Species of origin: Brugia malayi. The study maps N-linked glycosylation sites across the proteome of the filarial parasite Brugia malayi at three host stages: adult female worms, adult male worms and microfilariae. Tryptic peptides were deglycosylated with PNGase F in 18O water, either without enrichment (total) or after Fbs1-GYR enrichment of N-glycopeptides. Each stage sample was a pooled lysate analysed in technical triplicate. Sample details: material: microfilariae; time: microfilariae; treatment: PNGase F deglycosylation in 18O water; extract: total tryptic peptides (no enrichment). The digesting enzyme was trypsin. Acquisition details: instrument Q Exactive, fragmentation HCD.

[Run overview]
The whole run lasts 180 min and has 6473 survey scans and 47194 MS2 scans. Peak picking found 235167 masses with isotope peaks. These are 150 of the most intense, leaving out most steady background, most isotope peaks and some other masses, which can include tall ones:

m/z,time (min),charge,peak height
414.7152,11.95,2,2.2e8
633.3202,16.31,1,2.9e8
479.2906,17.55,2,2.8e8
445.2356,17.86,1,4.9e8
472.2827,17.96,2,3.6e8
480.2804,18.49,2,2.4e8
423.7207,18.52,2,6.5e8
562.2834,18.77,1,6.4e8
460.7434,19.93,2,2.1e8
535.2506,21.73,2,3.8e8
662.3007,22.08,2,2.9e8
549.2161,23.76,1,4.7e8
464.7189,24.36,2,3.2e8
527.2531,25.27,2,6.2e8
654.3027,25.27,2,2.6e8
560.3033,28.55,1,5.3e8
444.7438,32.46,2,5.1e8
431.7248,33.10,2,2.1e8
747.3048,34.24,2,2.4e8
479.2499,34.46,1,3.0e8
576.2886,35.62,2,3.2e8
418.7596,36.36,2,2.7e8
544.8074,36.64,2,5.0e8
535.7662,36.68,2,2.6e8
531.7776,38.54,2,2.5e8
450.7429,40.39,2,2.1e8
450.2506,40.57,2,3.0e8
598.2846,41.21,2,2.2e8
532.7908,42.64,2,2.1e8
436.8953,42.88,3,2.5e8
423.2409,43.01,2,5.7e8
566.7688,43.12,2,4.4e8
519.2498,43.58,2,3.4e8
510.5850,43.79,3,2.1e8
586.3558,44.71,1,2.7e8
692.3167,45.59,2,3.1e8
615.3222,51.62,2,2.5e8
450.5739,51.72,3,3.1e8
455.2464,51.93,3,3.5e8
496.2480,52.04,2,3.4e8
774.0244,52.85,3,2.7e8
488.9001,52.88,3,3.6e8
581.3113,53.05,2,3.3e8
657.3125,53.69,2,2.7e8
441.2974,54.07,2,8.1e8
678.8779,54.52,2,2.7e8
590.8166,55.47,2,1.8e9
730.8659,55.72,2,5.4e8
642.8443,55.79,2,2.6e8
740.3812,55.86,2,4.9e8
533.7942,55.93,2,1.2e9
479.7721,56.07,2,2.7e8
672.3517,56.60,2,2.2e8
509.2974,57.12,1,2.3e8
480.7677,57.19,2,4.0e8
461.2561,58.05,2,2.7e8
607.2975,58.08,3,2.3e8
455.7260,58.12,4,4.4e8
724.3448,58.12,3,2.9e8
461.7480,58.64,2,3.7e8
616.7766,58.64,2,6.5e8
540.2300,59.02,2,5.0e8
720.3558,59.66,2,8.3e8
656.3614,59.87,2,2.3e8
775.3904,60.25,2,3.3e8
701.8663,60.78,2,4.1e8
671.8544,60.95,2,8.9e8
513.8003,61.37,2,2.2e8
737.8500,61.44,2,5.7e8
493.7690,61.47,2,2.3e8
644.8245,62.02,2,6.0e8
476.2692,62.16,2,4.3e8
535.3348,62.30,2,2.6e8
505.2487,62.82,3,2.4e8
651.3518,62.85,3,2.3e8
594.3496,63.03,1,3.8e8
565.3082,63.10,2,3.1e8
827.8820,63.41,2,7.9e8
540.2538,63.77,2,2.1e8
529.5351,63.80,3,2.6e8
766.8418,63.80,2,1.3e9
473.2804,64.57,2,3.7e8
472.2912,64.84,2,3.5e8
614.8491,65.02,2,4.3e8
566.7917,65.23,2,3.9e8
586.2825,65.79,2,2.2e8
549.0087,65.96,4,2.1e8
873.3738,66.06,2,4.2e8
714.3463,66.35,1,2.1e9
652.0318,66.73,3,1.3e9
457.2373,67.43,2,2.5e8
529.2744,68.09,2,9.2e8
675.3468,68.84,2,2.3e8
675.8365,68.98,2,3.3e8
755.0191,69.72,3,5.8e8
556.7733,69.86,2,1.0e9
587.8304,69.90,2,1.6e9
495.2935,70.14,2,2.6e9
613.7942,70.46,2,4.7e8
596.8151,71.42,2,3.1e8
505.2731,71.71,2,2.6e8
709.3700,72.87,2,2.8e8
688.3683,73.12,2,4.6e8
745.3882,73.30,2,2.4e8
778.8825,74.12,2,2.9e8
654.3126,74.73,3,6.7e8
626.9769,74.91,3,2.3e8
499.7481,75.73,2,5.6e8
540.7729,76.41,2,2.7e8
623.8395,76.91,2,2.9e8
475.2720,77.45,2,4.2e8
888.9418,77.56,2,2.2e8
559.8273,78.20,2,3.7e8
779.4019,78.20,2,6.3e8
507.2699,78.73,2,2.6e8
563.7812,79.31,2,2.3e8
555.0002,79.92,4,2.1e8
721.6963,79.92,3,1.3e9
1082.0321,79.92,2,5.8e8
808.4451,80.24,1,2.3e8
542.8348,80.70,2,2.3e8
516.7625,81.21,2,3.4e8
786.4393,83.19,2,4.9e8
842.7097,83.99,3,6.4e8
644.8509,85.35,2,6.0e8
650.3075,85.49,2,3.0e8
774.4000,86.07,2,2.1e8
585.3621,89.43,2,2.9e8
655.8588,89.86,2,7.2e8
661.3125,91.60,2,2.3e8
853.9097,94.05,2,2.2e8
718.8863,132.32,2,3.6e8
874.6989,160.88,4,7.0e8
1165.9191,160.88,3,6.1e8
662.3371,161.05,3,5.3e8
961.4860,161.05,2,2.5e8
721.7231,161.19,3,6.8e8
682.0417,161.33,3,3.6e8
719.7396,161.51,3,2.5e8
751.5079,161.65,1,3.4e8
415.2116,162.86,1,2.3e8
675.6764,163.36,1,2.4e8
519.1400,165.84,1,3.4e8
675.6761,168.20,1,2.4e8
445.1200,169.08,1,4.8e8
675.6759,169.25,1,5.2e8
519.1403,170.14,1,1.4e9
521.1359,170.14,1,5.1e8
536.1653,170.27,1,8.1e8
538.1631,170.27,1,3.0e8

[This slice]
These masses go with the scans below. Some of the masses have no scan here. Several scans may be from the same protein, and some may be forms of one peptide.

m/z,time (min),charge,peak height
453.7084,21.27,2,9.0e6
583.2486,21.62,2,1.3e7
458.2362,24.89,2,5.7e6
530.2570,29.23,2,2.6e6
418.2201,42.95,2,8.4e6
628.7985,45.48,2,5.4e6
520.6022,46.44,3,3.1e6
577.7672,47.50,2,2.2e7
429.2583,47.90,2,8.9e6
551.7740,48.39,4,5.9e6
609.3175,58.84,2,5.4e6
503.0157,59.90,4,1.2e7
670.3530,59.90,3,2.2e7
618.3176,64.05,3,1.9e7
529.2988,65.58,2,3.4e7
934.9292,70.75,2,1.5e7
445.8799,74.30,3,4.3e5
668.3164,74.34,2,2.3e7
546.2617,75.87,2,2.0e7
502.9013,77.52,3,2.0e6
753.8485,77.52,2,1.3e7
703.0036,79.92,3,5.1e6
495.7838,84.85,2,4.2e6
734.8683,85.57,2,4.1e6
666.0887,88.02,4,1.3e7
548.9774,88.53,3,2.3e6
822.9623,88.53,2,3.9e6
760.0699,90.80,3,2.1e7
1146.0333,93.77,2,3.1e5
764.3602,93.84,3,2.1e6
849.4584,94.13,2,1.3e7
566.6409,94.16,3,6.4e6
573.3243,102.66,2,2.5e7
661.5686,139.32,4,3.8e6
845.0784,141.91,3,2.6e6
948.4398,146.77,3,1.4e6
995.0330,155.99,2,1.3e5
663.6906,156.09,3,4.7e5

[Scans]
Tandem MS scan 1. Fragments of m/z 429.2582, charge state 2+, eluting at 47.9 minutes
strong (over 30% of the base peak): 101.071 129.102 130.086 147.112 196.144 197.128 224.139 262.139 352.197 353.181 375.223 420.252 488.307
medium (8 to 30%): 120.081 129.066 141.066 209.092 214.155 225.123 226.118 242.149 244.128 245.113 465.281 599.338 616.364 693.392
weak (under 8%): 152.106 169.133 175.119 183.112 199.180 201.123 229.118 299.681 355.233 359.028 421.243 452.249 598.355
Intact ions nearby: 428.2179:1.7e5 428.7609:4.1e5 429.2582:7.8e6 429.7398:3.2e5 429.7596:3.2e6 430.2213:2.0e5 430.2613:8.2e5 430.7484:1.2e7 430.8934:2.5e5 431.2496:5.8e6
Assigned peaks: 101.071 [a1], 129.102 [y1-H2O], 130.086 [y1-NH3], 147.112 [y1], 201.123 [int LD-CO], 214.155 [a2], 224.139 [b2-H2O], 225.123 [b2-NH3], 229.118 [int LD], 242.149 [b2], 244.128 [y2-H2O], 245.113 [y2-NH3], 262.139 [y2], 299.681 [y5-H2O(2+)], 352.197 [b3-H2O], 353.181 [b3-NH3], 355.233 [int LQL], 375.223 [y3], 420.252 [parent-H2O(2+)], 465.281 [b4-H2O], 488.307 [y4], 598.355 [y5-H2O], 599.338 [y5-NH3], 616.364 [y5], 693.392 [b6-H2O]
First choice: QLQLLDK [0.99]
From: BMA-SPC-1 (Bma-spc-1, A0A0H5S2L4)

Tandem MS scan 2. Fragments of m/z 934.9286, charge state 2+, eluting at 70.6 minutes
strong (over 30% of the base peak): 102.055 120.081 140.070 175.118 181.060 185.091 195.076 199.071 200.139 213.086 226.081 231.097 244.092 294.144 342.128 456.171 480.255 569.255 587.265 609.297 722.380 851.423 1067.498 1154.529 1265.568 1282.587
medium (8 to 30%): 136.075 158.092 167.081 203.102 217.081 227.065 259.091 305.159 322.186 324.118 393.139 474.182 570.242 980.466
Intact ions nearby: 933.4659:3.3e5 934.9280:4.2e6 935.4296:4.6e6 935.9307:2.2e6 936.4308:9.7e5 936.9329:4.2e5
Assigned peaks: 102.055 [a1], 120.081 [immonium F], 158.092 [y1-NH3], 175.118 [y1], 199.071 [int SE-H2O], 203.102 [a2], 213.086 [b2-H2O], 217.081 [int SE], 226.081 [int EN-H2O], 231.097 [b2], 244.092 [int EN], 259.091 [int EE], 305.159 [y2-NH3], 322.186 [y2], 342.128 [b3-H2O], 456.171 [b4-H2O], 474.182 [b4], 480.255 [y4], 569.255 [b5-H2O], 570.242 [b5-NH3], 587.265 [b5], 609.297 [y5], 722.380 [y6], 851.423 [y7], 980.466 [y8], 1067.498 [y9], 1154.529 [y10], 1265.568 [y11-NH3], 1282.587 [y11]
First choice: ETENIQSSEEIESAFR [0.99]
From: BMA-SPC-1 (Bma-spc-1, A0A0H5S2L4)

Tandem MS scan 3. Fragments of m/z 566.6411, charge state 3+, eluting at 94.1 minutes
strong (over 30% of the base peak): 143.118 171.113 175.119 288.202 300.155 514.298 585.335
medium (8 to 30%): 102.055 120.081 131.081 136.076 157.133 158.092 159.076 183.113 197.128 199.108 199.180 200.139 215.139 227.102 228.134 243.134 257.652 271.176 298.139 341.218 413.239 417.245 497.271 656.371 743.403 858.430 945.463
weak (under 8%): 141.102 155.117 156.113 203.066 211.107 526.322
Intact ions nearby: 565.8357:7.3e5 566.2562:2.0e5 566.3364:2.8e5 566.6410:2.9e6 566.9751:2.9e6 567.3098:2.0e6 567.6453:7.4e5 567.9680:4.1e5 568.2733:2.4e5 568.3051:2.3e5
Assigned peaks: 102.055 [immonium E], 131.081 [int SA-CO], 143.118 [a2], 158.092 [y1-NH3], 159.076 [int SA], 171.113 [b2], 175.119 [y1], 199.108 [int PE-CO], 200.139 [int IN-CO], 203.066 [int SD], 215.139 [int LE-CO], 227.102 [int PE], 228.134 [int IN], 243.134 [int LE], 257.652 [y4(2+)], 271.176 [y2-NH3], 288.202 [y2], 298.139 [int APE], 300.155 [b3], 341.218 [int LIN], 413.239 [b4], 417.245 [y3], 497.271 [y4-NH3], 514.298 [y4], 526.322 [b5], 585.335 [y5], 656.371 [y6], 743.403 [y7], 858.430 [y8], 945.463 [y9]
First choice: GLELINLSDSAAPEIR [0.99]
From: BMA-SPC-1 (Bma-spc-1, A0A0H5S2L4)

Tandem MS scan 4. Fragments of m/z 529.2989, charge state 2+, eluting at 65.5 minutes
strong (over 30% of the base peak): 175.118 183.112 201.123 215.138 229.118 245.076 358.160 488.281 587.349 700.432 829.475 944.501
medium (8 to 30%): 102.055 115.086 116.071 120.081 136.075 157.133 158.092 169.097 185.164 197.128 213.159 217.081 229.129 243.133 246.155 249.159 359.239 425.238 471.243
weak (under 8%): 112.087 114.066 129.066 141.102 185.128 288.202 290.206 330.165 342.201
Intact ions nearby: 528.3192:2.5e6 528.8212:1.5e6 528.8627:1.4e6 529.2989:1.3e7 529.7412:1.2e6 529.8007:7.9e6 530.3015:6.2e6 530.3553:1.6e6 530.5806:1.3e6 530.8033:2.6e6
Assigned peaks: 102.055 [immonium E], 112.087 [immonium R-NH3], 157.133 [int LA-CO], 158.092 [y1-NH3], 175.118 [y1], 185.128 [int LA], 185.164 [int IV-CO], 201.123 [a2], 213.159 [int IV], 215.138 [int EI-CO], 217.081 [int DE-CO], 229.118 [b2], 229.129 [y2-NH3], 243.133 [int EI], 245.076 [int DE], 246.155 [y2], 330.165 [a3], 342.201 [int EIV], 358.160 [b3], 359.239 [y3], 471.243 [b4], 488.281 [y4], 587.349 [y5], 700.432 [y6], 829.475 [y7], 944.501 [y8]
First choice: LDEIVELAR [0.99]
From: BMA-SPC-1 (Bma-spc-1, A0A0H5S2L4)

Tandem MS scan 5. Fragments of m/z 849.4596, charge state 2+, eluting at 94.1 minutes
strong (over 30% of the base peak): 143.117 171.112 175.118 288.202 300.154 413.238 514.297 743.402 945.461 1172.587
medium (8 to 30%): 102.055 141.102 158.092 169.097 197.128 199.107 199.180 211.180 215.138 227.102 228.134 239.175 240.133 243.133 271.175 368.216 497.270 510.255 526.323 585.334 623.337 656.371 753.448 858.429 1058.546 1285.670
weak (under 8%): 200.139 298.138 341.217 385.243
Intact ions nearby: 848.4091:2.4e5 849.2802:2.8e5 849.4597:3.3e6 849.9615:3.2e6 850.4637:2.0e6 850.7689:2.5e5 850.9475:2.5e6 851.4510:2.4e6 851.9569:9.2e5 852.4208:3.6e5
Same neutral mass as scan 3, in a different charge state and at about the same time. Shared peaks include scan 3's y1, y2, y4, y5, y6, y7, y8 and y9.
Assigned peaks: 102.055 [immonium E], 141.102 [int AP-CO], 143.117 [a2], 158.092 [y1-NH3], 169.097 [int AP], 171.112 [b2], 175.118 [y1], 199.107 [int PE-CO], 200.139 [int IN-CO], 215.138 [int LE-CO], 227.102 [int PE], 228.134 [int IN], 240.133 [int AAP], 243.133 [int LE], 271.175 [y2-NH3], 288.202 [y2], 298.138 [int APE], 300.154 [b3], 341.217 [int LIN], 385.243 [a4], 413.238 [b4], 497.270 [y4-NH3], 514.297 [y4], 526.323 [b5], 585.334 [y5], 623.337 [b6-NH3], 656.371 [y6], 743.402 [y7], 753.448 [b7], 858.429 [y8], 945.461 [y9], 1058.546 [y10], 1172.587 [y11], 1285.670 [y12]
First choice: GLELINLSDSAAPEIR [0.99]
From: BMA-SPC-1 (Bma-spc-1, A0A0H5S2L4)

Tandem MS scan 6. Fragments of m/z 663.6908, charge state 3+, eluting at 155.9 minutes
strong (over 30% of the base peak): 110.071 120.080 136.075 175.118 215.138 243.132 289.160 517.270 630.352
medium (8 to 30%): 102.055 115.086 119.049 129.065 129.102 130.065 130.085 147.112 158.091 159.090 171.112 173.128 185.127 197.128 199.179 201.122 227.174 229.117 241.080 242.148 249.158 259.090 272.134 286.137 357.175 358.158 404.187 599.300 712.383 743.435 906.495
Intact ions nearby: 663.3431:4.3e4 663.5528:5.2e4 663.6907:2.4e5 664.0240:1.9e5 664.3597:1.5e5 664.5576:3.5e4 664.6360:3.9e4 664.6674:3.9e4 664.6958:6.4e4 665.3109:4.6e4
Assigned peaks: 102.055 [immonium E], 129.065 [int GA], 136.075 [immonium Y], 158.091 [y1-NH3], 171.112 [int LG], 175.118 [y1], 185.127 [int AL], 199.179 [int LL-CO], 201.122 [int DL-CO], 215.138 [a2], 227.174 [int LL], 229.117 [int DL], 241.080 [int EE-H2O], 242.148 [int LGA], 243.132 [b2], 259.090 [int EE], 272.134 [y2-NH3], 286.137 [int DLG], 289.160 [y2], 357.175 [int DLGA], 358.158 [b3], 404.187 [y3], 517.270 [y4], 599.300 [b6], 630.352 [y5], 712.383 [b7], 743.435 [y6], 906.495 [y7]
First choice: IEDLGALLEEYLILDNR [0.99]
From: BMA-SPC-1 (Bma-spc-1, A0A0H5S2L4)

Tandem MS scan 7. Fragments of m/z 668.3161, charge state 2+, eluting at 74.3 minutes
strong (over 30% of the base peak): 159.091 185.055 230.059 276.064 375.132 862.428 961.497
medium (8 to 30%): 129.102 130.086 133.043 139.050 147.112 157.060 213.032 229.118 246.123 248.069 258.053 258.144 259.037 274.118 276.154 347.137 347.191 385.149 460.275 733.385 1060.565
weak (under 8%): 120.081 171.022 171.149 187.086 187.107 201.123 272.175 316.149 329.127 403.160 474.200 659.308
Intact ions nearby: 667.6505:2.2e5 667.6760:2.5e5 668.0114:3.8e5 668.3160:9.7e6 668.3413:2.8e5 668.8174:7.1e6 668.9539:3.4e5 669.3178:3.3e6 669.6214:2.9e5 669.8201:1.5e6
Assigned peaks: 129.102 [y1-H2O], 130.086 [y1-NH3], 133.043 [a1], 147.112 [y1], 159.091 [immonium W], 201.123 [int VE-CO], 229.118 [int VE], 246.123 [int SW-CO], 248.069 [a2], 258.053 [b2-H2O], 258.144 [y2-H2O], 274.118 [int SW], 276.064 [b2], 276.154 [y2], 316.149 [int VES], 347.137 [a3], 347.191 [y3], 375.132 [b3], 385.149 [int ESW-H2O], 403.160 [int ESW], 460.275 [y4], 474.200 [b4], 659.308 [parent-H2O(2+)], 733.385 [y6], 862.428 [y7], 961.497 [y8], 1060.565 [y9]
First choice: C[Carbamidomethyl]DVVESWIAEK [0.99]
From: BMA-SPC-1 (Bma-spc-1, A0A0H5S2L4)

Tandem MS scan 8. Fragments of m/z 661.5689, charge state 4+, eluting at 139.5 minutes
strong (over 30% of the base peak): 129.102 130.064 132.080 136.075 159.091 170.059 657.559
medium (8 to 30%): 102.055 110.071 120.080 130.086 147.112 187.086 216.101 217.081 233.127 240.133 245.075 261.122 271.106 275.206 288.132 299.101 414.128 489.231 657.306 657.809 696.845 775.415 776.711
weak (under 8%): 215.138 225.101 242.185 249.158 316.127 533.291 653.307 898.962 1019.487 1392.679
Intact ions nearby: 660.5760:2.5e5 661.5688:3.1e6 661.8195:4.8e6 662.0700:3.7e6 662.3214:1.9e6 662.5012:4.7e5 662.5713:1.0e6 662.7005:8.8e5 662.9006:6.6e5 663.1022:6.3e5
Assigned peaks: 102.055 [immonium E], 129.102 [y1-H2O], 130.086 [y1-NH3], 136.075 [immonium Y], 147.112 [y1], 159.091 [immonium W], 275.206 [y2], 288.132 [a2], 316.127 [b2], 489.231 [int PYLD], 533.291 [y4], 657.306 [parent-NH3(4+)], 657.559 [parent-NH3(4+) iso1], 657.809 [parent-NH3(4+) iso2], 696.845 [y11(2+)], 775.415 [y6], 776.711 [y18(3+)], 898.962 [y14(2+)], 1019.487 [y8], 1392.679 [y11]
First choice: WEDETWYLKPYLDEIEEEKK [0.90]
From: Cytochrome b-c1 complex subunit 7 (Bm496, A0A4E9F114)

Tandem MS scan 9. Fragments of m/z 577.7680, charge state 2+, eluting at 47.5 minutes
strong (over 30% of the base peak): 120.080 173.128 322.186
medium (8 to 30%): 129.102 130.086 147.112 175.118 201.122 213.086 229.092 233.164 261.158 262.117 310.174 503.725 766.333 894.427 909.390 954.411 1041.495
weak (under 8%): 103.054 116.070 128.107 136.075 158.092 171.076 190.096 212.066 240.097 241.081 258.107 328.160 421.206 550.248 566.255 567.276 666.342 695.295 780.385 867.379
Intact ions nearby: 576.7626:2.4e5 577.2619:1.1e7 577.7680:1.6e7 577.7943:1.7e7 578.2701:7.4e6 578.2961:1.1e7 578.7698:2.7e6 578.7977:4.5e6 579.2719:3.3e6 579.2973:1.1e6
Assigned peaks: 120.080 [immonium F], 158.092 [y1-NH3], 173.128 [a2], 175.118 [y1], 201.122 [b2], 322.186 [y2], 566.255 [y4], 695.295 [y5], 766.333 [y6], 867.379 [y7], 954.411 [y8]
First choice: SLSTAEEDFR [0.99]
From: BMA-SPC-1 (Bma-spc-1, A0A0H5S2L4)

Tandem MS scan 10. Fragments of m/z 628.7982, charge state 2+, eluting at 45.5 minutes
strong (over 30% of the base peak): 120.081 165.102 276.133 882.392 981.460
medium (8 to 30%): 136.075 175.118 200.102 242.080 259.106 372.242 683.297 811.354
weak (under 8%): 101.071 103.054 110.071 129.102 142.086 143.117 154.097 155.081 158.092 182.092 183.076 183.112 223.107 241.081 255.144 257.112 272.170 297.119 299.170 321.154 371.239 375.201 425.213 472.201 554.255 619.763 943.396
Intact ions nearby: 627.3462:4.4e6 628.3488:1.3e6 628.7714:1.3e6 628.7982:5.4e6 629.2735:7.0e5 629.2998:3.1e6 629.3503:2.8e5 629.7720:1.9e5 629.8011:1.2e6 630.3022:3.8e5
Assigned peaks: 101.071 [immonium Q], 120.081 [immonium F], 136.075 [immonium Y], 158.092 [y1-NH3], 175.118 [y1], 200.102 [int AQ], 259.106 [b2-NH3], 276.133 [b2], 299.170 [int QVA], 321.154 [y2-NH3], 375.201 [b3], 425.213 [y3], 554.255 [y4], 683.297 [y5], 811.354 [y6], 882.392 [y7], 981.460 [y8]
First choice: FQVAQEESYR [0.99]
From: BMA-SPC-1 (Bma-spc-1, A0A0H5S2L4)

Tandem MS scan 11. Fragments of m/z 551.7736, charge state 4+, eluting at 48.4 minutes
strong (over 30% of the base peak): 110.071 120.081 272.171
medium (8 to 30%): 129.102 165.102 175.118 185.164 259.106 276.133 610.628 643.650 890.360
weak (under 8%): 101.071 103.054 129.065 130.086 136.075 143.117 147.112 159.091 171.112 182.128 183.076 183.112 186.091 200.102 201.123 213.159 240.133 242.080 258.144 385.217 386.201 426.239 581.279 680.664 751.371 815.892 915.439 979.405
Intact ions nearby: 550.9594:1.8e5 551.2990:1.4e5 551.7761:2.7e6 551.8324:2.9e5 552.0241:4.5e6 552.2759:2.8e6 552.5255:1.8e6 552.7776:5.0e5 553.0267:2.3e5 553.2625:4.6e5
Assigned peaks: 101.071 [immonium Q], 110.071 [immonium H], 120.081 [immonium F], 129.102 [y1-H2O], 130.086 [y1-NH3], 136.075 [immonium Y], 143.117 [int VA-CO], 147.112 [y1], 171.112 [int VA], 200.102 [int AQ], 258.144 [y2-NH3], 259.106 [b2-NH3], 276.133 [b2], 385.217 [y3-H2O], 386.201 [y3-NH3], 426.239 [y7(2+)], 610.628 [y15(3+)], 643.650 [y16(3+)], 751.371 [y12(2+)], 815.892 [y13(2+)], 915.439 [y15(2+)]
First choice: FQVAQEESYRDPTHIQQK [0.90]
From: BMA-SPC-1 (Bma-spc-1, A0A0H5S2L4)

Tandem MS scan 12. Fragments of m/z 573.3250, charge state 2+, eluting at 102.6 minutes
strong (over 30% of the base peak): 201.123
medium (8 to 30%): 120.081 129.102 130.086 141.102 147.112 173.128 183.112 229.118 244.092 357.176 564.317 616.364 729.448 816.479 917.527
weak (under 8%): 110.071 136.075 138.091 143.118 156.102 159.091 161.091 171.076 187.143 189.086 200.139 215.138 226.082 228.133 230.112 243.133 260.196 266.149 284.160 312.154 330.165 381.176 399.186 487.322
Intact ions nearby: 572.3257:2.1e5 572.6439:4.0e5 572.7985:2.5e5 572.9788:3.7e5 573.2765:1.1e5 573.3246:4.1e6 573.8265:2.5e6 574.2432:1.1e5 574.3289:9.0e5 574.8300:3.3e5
Assigned peaks: 129.102 [y1-H2O], 130.086 [y1-NH3], 147.112 [y1], 161.091 [int TS-CO], 171.076 [int TS-H2O], 187.143 [int LT-CO], 189.086 [int TS], 200.139 [int NL-CO], 201.123 [a2], 215.138 [int LT], 226.082 [int EN-H2O], 228.133 [int NL], 229.118 [b2], 243.133 [int IE], 244.092 [int EN], 260.196 [y2], 312.154 [b3-H2O], 330.165 [b3], 357.176 [int IEN], 399.186 [b4-H2O], 487.322 [y4], 564.317 [parent-H2O(2+)], 616.364 [y5], 729.448 [y6], 816.479 [y7], 917.527 [y8]
First choice: DLTSIENLLK [0.99]
From: BMA-SPC-1 (Bma-spc-1, A0A0H5S2L4)

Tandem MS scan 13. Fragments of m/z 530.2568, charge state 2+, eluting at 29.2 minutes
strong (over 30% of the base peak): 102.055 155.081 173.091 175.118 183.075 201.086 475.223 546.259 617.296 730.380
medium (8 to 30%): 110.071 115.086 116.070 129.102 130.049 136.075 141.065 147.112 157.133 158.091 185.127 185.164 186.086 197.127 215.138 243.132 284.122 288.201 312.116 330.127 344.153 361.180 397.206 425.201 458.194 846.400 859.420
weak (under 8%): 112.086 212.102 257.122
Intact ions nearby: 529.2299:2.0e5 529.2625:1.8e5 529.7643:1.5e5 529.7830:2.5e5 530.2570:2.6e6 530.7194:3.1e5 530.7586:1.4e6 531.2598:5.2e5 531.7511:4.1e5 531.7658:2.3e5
Assigned peaks: 102.055 [a1], 112.086 [immonium R-NH3], 157.133 [int LA-CO], 158.091 [y1-NH3], 173.091 [a2], 175.118 [y1], 183.075 [b2-H2O], 185.127 [int LA], 186.086 [int AN], 201.086 [b2], 215.138 [int EL-CO], 243.132 [int EL], 257.122 [int AAN], 312.116 [b3-H2O], 330.127 [b3], 344.153 [y3-NH3], 361.180 [y3], 425.201 [b4-H2O], 458.194 [y4-NH3], 475.223 [y4], 546.259 [y5], 617.296 [y6], 730.380 [y7], 859.420 [y8]
First choice: EAELAANADR [0.99]
From: BMA-SPC-1 (Bma-spc-1, A0A0H5S2L4)

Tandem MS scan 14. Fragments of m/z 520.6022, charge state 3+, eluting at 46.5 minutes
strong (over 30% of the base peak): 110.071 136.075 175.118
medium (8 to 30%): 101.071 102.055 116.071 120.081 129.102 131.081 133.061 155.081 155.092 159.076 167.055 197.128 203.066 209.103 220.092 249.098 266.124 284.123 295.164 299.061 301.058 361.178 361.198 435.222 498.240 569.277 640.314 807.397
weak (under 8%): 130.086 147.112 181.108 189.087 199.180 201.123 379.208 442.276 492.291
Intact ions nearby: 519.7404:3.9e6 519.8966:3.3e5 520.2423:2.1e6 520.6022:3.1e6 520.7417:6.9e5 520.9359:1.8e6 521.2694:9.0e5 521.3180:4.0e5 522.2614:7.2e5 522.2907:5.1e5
Assigned peaks: 101.071 [immonium Q], 102.055 [immonium E], 110.071 [immonium H], 175.118 [y1], 249.098 [b2-NH3], 266.124 [b2], 361.178 [y3], 361.198 [b3-H2O], 379.208 [b3], 492.291 [b4], 498.240 [y4], 569.277 [y5], 640.314 [y6], 807.397 [b7]
First choice: HQLLEADIAAHADR [0.99]
From: BMA-SPC-1 (Bma-spc-1, A0A0H5S2L4)

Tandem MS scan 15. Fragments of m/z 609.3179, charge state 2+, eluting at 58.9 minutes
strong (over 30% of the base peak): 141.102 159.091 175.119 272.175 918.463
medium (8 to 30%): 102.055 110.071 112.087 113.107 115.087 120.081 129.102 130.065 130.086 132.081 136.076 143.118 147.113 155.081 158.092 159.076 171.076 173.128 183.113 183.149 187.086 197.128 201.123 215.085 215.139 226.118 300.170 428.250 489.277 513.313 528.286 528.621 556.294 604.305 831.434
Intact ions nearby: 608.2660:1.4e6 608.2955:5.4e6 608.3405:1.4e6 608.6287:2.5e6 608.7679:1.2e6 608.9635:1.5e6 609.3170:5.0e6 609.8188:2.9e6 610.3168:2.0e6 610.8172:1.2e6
Assigned peaks: 112.087 [immonium R-NH3], 158.092 [y1-NH3], 159.091 [immonium W], 175.119 [y1], 272.175 [a2], 300.170 [b2], 489.277 [y4], 604.305 [y5], 831.434 [y8], 918.463 [y9]
First choice: LWSGGLDNTVR [0.99]
From: BMA-UNC-37, isoform b (bma-unc-37, A0A0I9NBE0)

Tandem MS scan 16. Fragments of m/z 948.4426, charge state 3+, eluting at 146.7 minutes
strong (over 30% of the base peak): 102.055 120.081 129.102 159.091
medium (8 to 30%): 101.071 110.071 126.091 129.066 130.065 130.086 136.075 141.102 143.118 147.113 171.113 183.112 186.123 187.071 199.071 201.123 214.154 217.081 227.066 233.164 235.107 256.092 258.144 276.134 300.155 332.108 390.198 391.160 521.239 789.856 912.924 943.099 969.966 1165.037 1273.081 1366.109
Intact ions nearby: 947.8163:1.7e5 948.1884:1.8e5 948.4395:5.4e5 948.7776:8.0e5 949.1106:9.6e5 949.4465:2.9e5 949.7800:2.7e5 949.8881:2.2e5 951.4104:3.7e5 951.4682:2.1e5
Assigned peaks: 101.071 [immonium Q], 102.055 [immonium E], 120.081 [immonium F], 129.102 [y1-H2O], 130.086 [y1-NH3], 143.118 [a2], 147.113 [y1], 159.091 [immonium W], 171.113 [b2], 258.144 [y2-H2O], 300.155 [b3], 332.108 [int SED], 390.198 [y3], 391.160 [int DFQ], 521.239 [y4], 789.856 [y13(2+)], 912.924 [y15(2+)]
First choice: LGESEDFQIFVGKVEEEEAWMNEK [0.90]
From: BMA-SPC-1 (Bma-spc-1, A0A0H5S2L4)

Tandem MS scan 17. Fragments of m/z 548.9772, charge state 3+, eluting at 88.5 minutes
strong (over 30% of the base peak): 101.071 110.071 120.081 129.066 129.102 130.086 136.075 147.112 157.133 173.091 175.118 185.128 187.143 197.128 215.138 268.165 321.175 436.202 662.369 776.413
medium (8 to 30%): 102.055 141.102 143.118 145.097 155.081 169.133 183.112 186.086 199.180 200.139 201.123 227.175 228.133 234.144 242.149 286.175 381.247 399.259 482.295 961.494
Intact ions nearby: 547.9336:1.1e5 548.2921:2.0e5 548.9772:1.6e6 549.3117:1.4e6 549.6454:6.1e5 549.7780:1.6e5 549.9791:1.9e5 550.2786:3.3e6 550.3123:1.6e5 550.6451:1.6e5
Assigned peaks: 101.071 [immonium Q], 129.066 [int AG], 129.102 [y1-H2O], 130.086 [y1-NH3], 145.097 [int AT-CO], 147.112 [y1], 155.081 [int AT-H2O], 157.133 [a2], 173.091 [int AT], 185.128 [b2], 186.086 [int GQ], 187.143 [int TL-CO], 197.128 [int TL-H2O], 199.180 [int LI-CO], 200.139 [int NL-CO], 215.138 [int TL], 227.175 [int LI], 228.133 [int NL], 234.144 [y2], 268.165 [b3-H2O], 286.175 [b3], 321.175 [y3], 381.247 [b4-H2O], 399.259 [b4], 436.202 [y4], 662.369 [y6], 776.413 [y7], 961.494 [y9]
First choice: IATLITAGQNLIDSSK [0.99]
From: BMA-SPC-1 (Bma-spc-1, A0A0H5S2L4)

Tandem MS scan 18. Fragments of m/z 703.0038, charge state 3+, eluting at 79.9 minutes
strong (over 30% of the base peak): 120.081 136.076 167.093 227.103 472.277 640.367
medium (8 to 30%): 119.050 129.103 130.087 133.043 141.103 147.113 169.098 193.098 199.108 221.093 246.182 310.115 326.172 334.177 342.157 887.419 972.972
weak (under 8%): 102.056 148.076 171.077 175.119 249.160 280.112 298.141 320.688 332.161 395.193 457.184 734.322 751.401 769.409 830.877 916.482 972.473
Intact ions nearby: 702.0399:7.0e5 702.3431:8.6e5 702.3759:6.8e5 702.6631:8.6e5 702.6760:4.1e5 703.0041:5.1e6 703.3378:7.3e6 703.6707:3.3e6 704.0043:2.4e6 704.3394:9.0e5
Assigned peaks: 102.056 [immonium E], 120.081 [immonium F], 129.103 [y1-H2O], 130.087 [y1-NH3], 133.043 [immonium C(cam)], 136.076 [immonium Y], 141.103 [int PA-CO], 147.113 [y1], 169.098 [int PA], 193.098 [a2], 199.108 [int EP-CO], 221.093 [b2], 227.103 [int EP], 246.182 [y2], 298.141 [int EPA], 310.115 [int H[Carbamidomethyl]D], 320.688 [y6(2+)], 326.172 [int PEV], 334.177 [b3], 342.157 [int FH[Carbamidomethyl]], 395.193 [int EPAP], 457.184 [int FH[Carbamidomethyl]D], 472.277 [y4], 640.367 [y6], 734.322 [b11(2+)], 751.401 [y7-H2O], 769.409 [y7], 830.877 [y13(2+)], 887.419 [y14(2+)], 916.482 [y8], 972.473 [y16(2+)], 972.972 [y16(2+) iso1]
First choice: YGLLFH[Carbamidomethyl]DQC[Carbamidomethyl]FEPAPEVK [0.65]
From: Cytochrome b-c1 complex subunit 7 (Bm496, A0A4E9F114), if the peptide is right

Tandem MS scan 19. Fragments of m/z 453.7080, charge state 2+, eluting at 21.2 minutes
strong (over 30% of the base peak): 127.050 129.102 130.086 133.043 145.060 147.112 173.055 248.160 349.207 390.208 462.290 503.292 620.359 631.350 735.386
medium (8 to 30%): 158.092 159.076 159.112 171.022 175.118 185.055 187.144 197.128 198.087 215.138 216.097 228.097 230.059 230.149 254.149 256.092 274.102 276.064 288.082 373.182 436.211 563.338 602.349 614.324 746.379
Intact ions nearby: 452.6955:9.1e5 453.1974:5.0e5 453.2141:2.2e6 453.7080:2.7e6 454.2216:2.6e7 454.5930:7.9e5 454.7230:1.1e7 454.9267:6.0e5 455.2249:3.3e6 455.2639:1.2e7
Assigned peaks: 133.043 [a1], 158.092 [y1-NH3], 175.118 [y1], 276.064 [b2], 373.182 [y3-NH3], 390.208 [y3], 503.292 [y4], 614.324 [y5-NH3], 631.350 [y5], 746.379 [y6]
First choice: C[Carbamidomethyl]DQLNTR [0.99]
From: BMA-SPC-1 (Bma-spc-1, A0A0H5S2L4)

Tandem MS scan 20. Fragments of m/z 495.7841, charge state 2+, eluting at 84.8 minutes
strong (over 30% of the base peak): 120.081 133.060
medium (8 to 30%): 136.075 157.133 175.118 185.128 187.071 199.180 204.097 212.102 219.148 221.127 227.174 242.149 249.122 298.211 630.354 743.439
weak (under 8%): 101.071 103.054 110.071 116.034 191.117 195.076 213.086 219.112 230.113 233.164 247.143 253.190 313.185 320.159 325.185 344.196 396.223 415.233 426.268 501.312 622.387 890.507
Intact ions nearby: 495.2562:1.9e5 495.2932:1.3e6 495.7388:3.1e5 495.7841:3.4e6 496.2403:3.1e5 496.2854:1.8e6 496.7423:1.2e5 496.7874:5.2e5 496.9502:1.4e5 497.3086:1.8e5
Assigned peaks: 101.071 [immonium Q], 116.034 [y1-NH3], 120.081 [immonium F], 133.060 [y1], 157.133 [int LA-CO], 185.128 [int LA], 187.071 [y2-NH3], 191.117 [int FA-CO], 199.180 [a2], 204.097 [y2], 212.102 [int QT-H2O], 219.112 [int FA], 221.127 [int TF-CO], 227.174 [b2], 230.113 [int QT], 242.149 [int LQ], 249.122 [int TF], 298.211 [b3], 313.185 [int ALQ], 320.159 [int TFA], 426.268 [int LALQ], 622.387 [b6-H2O]
First choice: ILALQTFAN [0.95]
From: BMA-SPC-1 (Bma-spc-1, A0A0H5S2L4)

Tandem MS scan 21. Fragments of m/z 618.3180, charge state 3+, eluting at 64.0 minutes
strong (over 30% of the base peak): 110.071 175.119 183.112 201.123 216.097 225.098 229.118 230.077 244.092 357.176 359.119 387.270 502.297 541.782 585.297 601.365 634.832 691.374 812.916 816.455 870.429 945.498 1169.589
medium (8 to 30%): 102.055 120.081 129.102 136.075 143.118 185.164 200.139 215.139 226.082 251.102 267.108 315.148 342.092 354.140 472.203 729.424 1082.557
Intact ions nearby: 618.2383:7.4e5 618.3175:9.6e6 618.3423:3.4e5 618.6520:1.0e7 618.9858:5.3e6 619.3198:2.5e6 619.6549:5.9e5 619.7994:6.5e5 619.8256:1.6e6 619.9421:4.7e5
Assigned peaks: 102.055 [immonium E], 110.071 [immonium H], 175.119 [y1], 201.123 [a2], 216.097 [int SQ], 225.098 [int SH], 226.082 [int NE-H2O], 229.118 [b2], 230.077 [int DN], 244.092 [int NE], 267.108 [int HE], 354.140 [int SHE], 357.176 [int NEL], 359.119 [int DNE], 387.270 [y3], 472.203 [b4], 502.297 [y4], 541.782 [y9(2+)], 601.365 [y5], 634.832 [y11(2+)], 691.374 [y12(2+)], 729.424 [y6], 812.916 [y14(2+)], 816.455 [y7], 870.429 [y15(2+)], 945.498 [y8], 1082.557 [y9], 1169.589 [y10]
First choice: LDNELVSHESQVDLVR [0.99]
From: BMA-SPC-1 (Bma-spc-1, A0A0H5S2L4)

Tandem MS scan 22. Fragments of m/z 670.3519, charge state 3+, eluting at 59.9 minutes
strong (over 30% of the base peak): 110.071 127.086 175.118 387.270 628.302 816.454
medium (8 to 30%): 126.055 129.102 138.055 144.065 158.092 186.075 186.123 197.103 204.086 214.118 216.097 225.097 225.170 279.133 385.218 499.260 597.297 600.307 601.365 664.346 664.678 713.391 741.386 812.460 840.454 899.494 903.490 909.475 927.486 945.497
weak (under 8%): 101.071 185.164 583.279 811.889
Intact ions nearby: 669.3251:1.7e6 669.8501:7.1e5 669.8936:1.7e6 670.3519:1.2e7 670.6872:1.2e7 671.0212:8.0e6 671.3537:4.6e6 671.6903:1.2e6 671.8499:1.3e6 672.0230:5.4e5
Compared with scan 21, the neutral mass is about 156.10 Da heavier. The peaks in common include that scan's y1, y3, y5, y7 and y8. Shifted by that mass: that scan's b2 to 385.218 (b3 here), b4 to 628.302 (b5 here).
Assigned peaks: 101.071 [immonium Q], 110.071 [immonium H], 127.086 [b2-NH3(2+)], 158.092 [y1-NH3], 175.118 [y1], 197.103 [int SH-CO], 216.097 [int SQ], 225.097 [int SH], 385.218 [b3], 387.270 [y3], 499.260 [b4], 597.297 [b10(2+)], 600.307 [a5], 601.365 [y5], 628.302 [b5], 664.346 [parent-H2O(3+)], 664.678 [parent-NH3(3+)], 713.391 [a6], 741.386 [b6], 811.889 [b14(2+)], 812.460 [a7], 816.454 [y7], 840.454 [b7], 899.494 [a8], 909.475 [b8-H2O], 927.486 [b8], 945.497 [y8]
First choice: RLDNELVSHESQVDLVR [0.99]
From: BMA-SPC-1 (Bma-spc-1, A0A0H5S2L4)

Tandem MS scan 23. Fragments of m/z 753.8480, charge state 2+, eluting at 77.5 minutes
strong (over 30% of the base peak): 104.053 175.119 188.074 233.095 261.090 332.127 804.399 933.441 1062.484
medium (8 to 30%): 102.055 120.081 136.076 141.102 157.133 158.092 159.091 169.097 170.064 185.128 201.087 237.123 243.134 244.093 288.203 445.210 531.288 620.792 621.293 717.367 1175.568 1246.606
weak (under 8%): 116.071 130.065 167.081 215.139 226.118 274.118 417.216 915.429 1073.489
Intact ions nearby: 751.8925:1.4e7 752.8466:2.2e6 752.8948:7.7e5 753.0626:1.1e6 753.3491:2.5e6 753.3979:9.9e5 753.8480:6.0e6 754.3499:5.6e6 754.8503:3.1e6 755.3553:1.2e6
Assigned peaks: 102.055 [immonium E], 104.053 [immonium M], 157.133 [int AL-CO], 158.092 [y1-NH3], 159.091 [immonium W], 175.119 [y1], 185.128 [int AL], 201.087 [int EA], 215.139 [int LE-CO], 233.095 [a2], 243.134 [int LE], 244.093 [int NE], 261.090 [b2], 274.118 [int SW], 288.203 [y2], 332.127 [b3], 417.216 [a4], 445.210 [b4], 531.288 [y4], 717.367 [y5], 804.399 [y6], 915.429 [y7-H2O], 933.441 [y7], 1062.484 [y8], 1175.568 [y9], 1246.606 [y10]
First choice: MEALEESWNEIR [0.99]
From: BMA-SPC-1 (Bma-spc-1, A0A0H5S2L4)

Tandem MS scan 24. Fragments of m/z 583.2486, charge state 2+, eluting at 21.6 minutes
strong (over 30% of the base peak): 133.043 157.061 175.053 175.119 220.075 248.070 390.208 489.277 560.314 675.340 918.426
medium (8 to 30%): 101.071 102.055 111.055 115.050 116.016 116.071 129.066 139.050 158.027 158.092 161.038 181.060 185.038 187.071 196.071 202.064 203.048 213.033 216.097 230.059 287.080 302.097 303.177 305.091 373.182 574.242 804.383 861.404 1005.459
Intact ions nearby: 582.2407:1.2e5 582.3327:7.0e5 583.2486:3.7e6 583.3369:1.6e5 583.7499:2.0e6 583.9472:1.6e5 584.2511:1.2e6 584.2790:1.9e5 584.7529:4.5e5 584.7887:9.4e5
Assigned peaks: 101.071 [immonium Q], 102.055 [immonium E], 115.050 [int GG], 133.043 [a1], 158.092 [y1-NH3], 175.119 [y1], 187.071 [int GE], 216.097 [int SQ], 220.075 [a2], 230.059 [b2-H2O], 248.070 [b2], 287.080 [b3-H2O], 302.097 [int GED], 303.177 [y2], 305.091 [b3], 373.182 [y3-NH3], 390.208 [y3], 489.277 [y4], 560.314 [y5], 574.242 [parent-H2O(2+)], 675.340 [y6], 804.383 [y7], 861.404 [y8], 918.426 [y9], 1005.459 [y10]
First choice: C[Carbamidomethyl]SGGEDAVSQR [0.99]
From: BMA-SPC-1 (Bma-spc-1, A0A0H5S2L4)

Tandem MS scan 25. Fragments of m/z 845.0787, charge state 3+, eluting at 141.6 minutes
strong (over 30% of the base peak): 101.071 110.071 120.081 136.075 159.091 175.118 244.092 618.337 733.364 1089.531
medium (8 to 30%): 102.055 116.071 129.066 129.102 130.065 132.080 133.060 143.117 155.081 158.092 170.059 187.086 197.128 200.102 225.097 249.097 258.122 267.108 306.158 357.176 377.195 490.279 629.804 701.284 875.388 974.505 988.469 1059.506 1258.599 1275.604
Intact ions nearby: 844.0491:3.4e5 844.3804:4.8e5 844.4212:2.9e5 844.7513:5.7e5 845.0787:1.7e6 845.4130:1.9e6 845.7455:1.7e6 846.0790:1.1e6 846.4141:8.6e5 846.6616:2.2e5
Assigned peaks: 101.071 [immonium Q], 102.055 [immonium E], 110.071 [immonium H], 136.075 [immonium Y], 158.092 [y1-NH3], 159.091 [immonium W], 175.118 [y1], 200.102 [int AQ], 225.097 [int HS], 244.092 [int DQ], 249.097 [int EH-H2O], 258.122 [int AW], 267.108 [int EH], 306.158 [y2], 357.176 [int DQL], 377.195 [y3], 490.279 [y4], 618.337 [y5], 629.804 [b12(2+)], 701.284 [b6-H2O], 733.364 [y6], 875.388 [b8], 974.505 [y8], 988.469 [b9], 1059.506 [b10], 1089.531 [y9], 1258.599 [b12], 1275.604 [y10]
First choice: YTEHSTVGLAQAWDQLDQLAMR [0.99]
From: BMA-SPC-1 (Bma-spc-1, A0A0H5S2L4)

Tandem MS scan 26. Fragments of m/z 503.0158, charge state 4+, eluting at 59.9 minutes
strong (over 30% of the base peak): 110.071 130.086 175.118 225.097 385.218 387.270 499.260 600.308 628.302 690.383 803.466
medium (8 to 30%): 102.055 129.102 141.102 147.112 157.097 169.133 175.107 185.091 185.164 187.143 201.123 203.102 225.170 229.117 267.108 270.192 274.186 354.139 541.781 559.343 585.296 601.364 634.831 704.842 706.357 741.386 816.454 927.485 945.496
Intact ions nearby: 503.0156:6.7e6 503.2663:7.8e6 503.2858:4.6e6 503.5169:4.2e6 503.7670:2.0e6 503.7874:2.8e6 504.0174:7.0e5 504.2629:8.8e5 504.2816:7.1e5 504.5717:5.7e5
Same neutral mass as scan 22, in a different charge state and at about the same time. Shared peaks include that scan's b5, b6, b8, y1, y3, y5, y7 and y8.
Assigned peaks: 102.055 [immonium E], 110.071 [immonium H], 175.118 [y1], 201.123 [int LD-CO], 225.097 [int SH], 229.117 [int LD], 267.108 [int HE], 270.192 [b2], 274.186 [y2], 354.139 [int SHE], 385.218 [b3], 387.270 [y3], 499.260 [b4], 541.781 [y9(2+)], 585.296 [y10(2+)], 600.308 [a5], 601.364 [y5], 628.302 [b5], 634.831 [y11(2+)], 704.842 [b12(2+)], 741.386 [b6], 816.454 [y7], 927.485 [b8], 945.496 [y8]
First choice: RLDNELVSHESQVDLVR [0.99]
From: BMA-SPC-1 (Bma-spc-1, A0A0H5S2L4)

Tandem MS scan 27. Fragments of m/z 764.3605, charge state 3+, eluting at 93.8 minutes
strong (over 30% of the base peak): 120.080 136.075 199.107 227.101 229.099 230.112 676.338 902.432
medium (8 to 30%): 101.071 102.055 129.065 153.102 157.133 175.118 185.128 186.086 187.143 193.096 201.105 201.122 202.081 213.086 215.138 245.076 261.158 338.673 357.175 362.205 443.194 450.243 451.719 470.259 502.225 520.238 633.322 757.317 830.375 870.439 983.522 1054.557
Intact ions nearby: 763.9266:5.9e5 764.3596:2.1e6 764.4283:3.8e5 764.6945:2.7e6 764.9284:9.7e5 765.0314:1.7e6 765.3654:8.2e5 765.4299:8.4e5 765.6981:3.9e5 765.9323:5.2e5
Assigned peaks: 101.071 [immonium Q], 102.055 [immonium E], 120.080 [immonium F], 136.075 [immonium Y], 157.133 [a2], 175.118 [y1], 185.128 [b2], 186.086 [int GQ], 199.107 [int PE-CO], 201.105 [int PM-CO], 227.101 [int PE], 229.099 [int PM], 245.076 [int DE], 338.673 [y5(2+)], 443.194 [int PMVD], 450.243 [y3], 451.719 [y7(2+)], 502.225 [b5-H2O], 520.238 [b5], 633.322 [b6], 676.338 [y5], 902.432 [y7]
First choice: ALGYDLPMVDEGQPEPEFQR [0.90]
From: BMA-SPC-1 (Bma-spc-1, A0A0H5S2L4)

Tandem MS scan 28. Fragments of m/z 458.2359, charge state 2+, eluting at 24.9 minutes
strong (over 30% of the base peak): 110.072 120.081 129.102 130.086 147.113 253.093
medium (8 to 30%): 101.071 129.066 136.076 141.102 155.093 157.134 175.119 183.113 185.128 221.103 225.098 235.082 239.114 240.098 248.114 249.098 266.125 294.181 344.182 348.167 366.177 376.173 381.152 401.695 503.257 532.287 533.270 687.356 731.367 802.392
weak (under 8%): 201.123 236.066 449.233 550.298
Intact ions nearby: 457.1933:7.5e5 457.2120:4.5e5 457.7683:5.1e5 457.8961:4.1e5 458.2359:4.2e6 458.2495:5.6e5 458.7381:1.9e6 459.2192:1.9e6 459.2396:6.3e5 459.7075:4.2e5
Assigned peaks: 101.071 [immonium Q], 110.072 [immonium H], 120.081 [immonium F], 129.102 [y1-H2O], 130.086 [y1-NH3], 147.113 [y1], 201.123 [a2], 225.098 [int DH-CO], 253.093 [int DH], 266.125 [int HQ], 294.181 [y2], 344.182 [y5(2+)], 348.167 [b3-H2O], 366.177 [b3], 381.152 [int DHQ], 401.695 [y6(2+)], 449.233 [parent-H2O(2+)], 532.287 [y4-H2O], 533.270 [y4-NH3], 550.298 [y4], 687.356 [y5]
First choice: LDHQQFK [0.99]
From: BMA-SPC-1 (Bma-spc-1, A0A0H5S2L4)

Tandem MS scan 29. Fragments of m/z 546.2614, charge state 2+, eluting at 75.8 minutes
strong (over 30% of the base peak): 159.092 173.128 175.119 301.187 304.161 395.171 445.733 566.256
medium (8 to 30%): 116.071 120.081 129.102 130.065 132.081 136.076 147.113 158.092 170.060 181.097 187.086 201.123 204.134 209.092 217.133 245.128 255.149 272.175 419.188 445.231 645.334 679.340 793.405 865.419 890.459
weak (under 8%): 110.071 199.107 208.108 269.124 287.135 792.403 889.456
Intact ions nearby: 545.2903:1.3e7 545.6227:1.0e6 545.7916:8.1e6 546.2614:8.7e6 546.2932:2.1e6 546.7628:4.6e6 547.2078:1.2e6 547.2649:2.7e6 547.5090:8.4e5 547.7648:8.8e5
Assigned peaks: 120.081 [immonium F], 158.092 [y1-NH3], 159.092 [immonium W], 175.119 [y1], 199.107 [a2], 209.092 [b2-H2O], 287.135 [y2-NH3], 304.161 [y2], 395.171 [b3-H2O], 419.188 [y3], 566.256 [y4], 679.340 [y5], 865.419 [y6]
First choice: EPWLFDER [0.99]
From: Cytochrome b-c1 complex subunit 7 (Bm496, A0A4E9F114)

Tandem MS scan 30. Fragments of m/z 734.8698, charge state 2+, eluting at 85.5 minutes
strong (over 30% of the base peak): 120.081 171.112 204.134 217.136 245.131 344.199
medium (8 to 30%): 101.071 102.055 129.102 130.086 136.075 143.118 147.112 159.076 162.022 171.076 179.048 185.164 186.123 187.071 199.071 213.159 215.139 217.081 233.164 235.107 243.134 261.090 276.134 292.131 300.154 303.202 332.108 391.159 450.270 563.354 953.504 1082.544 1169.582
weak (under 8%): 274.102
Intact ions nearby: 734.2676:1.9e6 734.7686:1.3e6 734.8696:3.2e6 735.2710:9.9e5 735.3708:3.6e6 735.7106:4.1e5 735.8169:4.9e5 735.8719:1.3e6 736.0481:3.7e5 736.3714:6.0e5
Against scan 16, the neutral mass is about 1374.58 Da lighter. Recurring here: scan 16's b2, b3 and y1.
Assigned peaks: 101.071 [immonium Q], 102.055 [immonium E], 120.081 [immonium F], 129.102 [y1-H2O], 130.086 [y1-NH3], 143.118 [a2], 147.112 [y1], 159.076 [int GE-CO], 171.112 [b2], 186.123 [y2-H2O], 187.071 [int GE], 199.071 [int ES-H2O], 204.134 [y2], 217.081 [int ES], 274.102 [int GES], 276.134 [int FQ], 300.154 [b3], 303.202 [y3], 332.108 [int SED], 391.159 [int DFQ], 450.270 [y4], 563.354 [y5], 953.504 [y8], 1082.544 [y9], 1169.582 [y10]
First choice: LGESEDFQIFVGK [0.99]
From: BMA-SPC-1 (Bma-spc-1, A0A0H5S2L4)

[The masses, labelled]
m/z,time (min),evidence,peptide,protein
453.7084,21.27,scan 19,C[Carbamidomethyl]DQLNTR,Bma-spc-1
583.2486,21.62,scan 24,C[Carbamidomethyl]SGGEDAVSQR,Bma-spc-1
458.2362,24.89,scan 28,LDHQQFK,Bma-spc-1
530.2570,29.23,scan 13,EAELAANADR,Bma-spc-1
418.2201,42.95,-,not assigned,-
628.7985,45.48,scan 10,FQVAQEESYR,Bma-spc-1
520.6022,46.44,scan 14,HQLLEADIAAHADR,Bma-spc-1
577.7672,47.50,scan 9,SLSTAEEDFR,Bma-spc-1
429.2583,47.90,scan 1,QLQLLDK,Bma-spc-1
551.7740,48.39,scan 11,FQVAQEESYRDPTHIQQK,Bma-spc-1
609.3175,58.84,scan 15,LWSGGLDNTVR,bma-unc-37
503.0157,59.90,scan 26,RLDNELVSHESQVDLVR,Bma-spc-1
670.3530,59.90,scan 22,RLDNELVSHESQVDLVR,Bma-spc-1
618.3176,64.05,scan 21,LDNELVSHESQVDLVR,Bma-spc-1
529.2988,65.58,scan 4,LDEIVELAR,Bma-spc-1
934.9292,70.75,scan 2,ETENIQSSEEIESAFR,Bma-spc-1
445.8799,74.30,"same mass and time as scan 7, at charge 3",C[Carbamidomethyl]DVVESWIAEK,Bma-spc-1
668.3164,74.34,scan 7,C[Carbamidomethyl]DVVESWIAEK,Bma-spc-1
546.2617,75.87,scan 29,EPWLFDER,Bm496
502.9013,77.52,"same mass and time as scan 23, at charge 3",MEALEESWNEIR,Bma-spc-1
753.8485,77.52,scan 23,MEALEESWNEIR,Bma-spc-1
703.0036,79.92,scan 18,YGLLFH[Carbamidomethyl]DQC[Carbamidomethyl]FEPAPEVK (uncertain),"Bm496, if the peptide is right"
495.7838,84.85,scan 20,ILALQTFAN,Bma-spc-1
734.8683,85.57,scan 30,LGESEDFQIFVGK,Bma-spc-1
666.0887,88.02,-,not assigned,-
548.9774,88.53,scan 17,IATLITAGQNLIDSSK,Bma-spc-1
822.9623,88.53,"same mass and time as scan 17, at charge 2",IATLITAGQNLIDSSK,Bma-spc-1
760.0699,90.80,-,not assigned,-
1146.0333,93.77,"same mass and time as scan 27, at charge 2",ALGYDLPMVDEGQPEPEFQR,Bma-spc-1
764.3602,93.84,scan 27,ALGYDLPMVDEGQPEPEFQR,Bma-spc-1
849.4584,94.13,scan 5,GLELINLSDSAAPEIR,Bma-spc-1
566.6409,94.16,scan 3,GLELINLSDSAAPEIR,Bma-spc-1
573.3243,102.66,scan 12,DLTSIENLLK,Bma-spc-1
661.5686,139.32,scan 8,WEDETWYLKPYLDEIEEEKK,Bm496
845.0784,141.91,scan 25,YTEHSTVGLAQAWDQLDQLAMR,Bma-spc-1
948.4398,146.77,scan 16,LGESEDFQIFVGKVEEEEAWMNEK,Bma-spc-1
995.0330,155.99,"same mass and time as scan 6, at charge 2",IEDLGALLEEYLILDNR,Bma-spc-1
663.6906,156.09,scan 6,IEDLGALLEEYLILDNR,Bma-spc-1

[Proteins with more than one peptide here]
- Scans 1, 2, 3, 4, 5, 6, 7, 9, 10, 11, 12, 13, 14, 16, 17, 19, 20, 21, 22, 23, 24, 25, 26, 27, 28 and 30: 24 peptides of BMA-SPC-1 (Bma-spc-1, A0A0H5S2L4). These scans cover residues 1458-1466, 1528-1545, 1553-1589, 1646-1655, 1657-1670, 1765-1781, 1784-1799, 1802-1813, 1823-1846, 1908-1923, 1942-1952, 2096-2112, 2216-2254, 2294-2300, 2305-2324 and 2350-2365 of its 2424 residues.
- Scans 8 and 29: 2 peptides of Cytochrome b-c1 complex subunit 7 (Bm496, A0A4E9F114). These scans cover residues 83-90 and 115-134 of its 152 residues. Scan 18 may belong here too.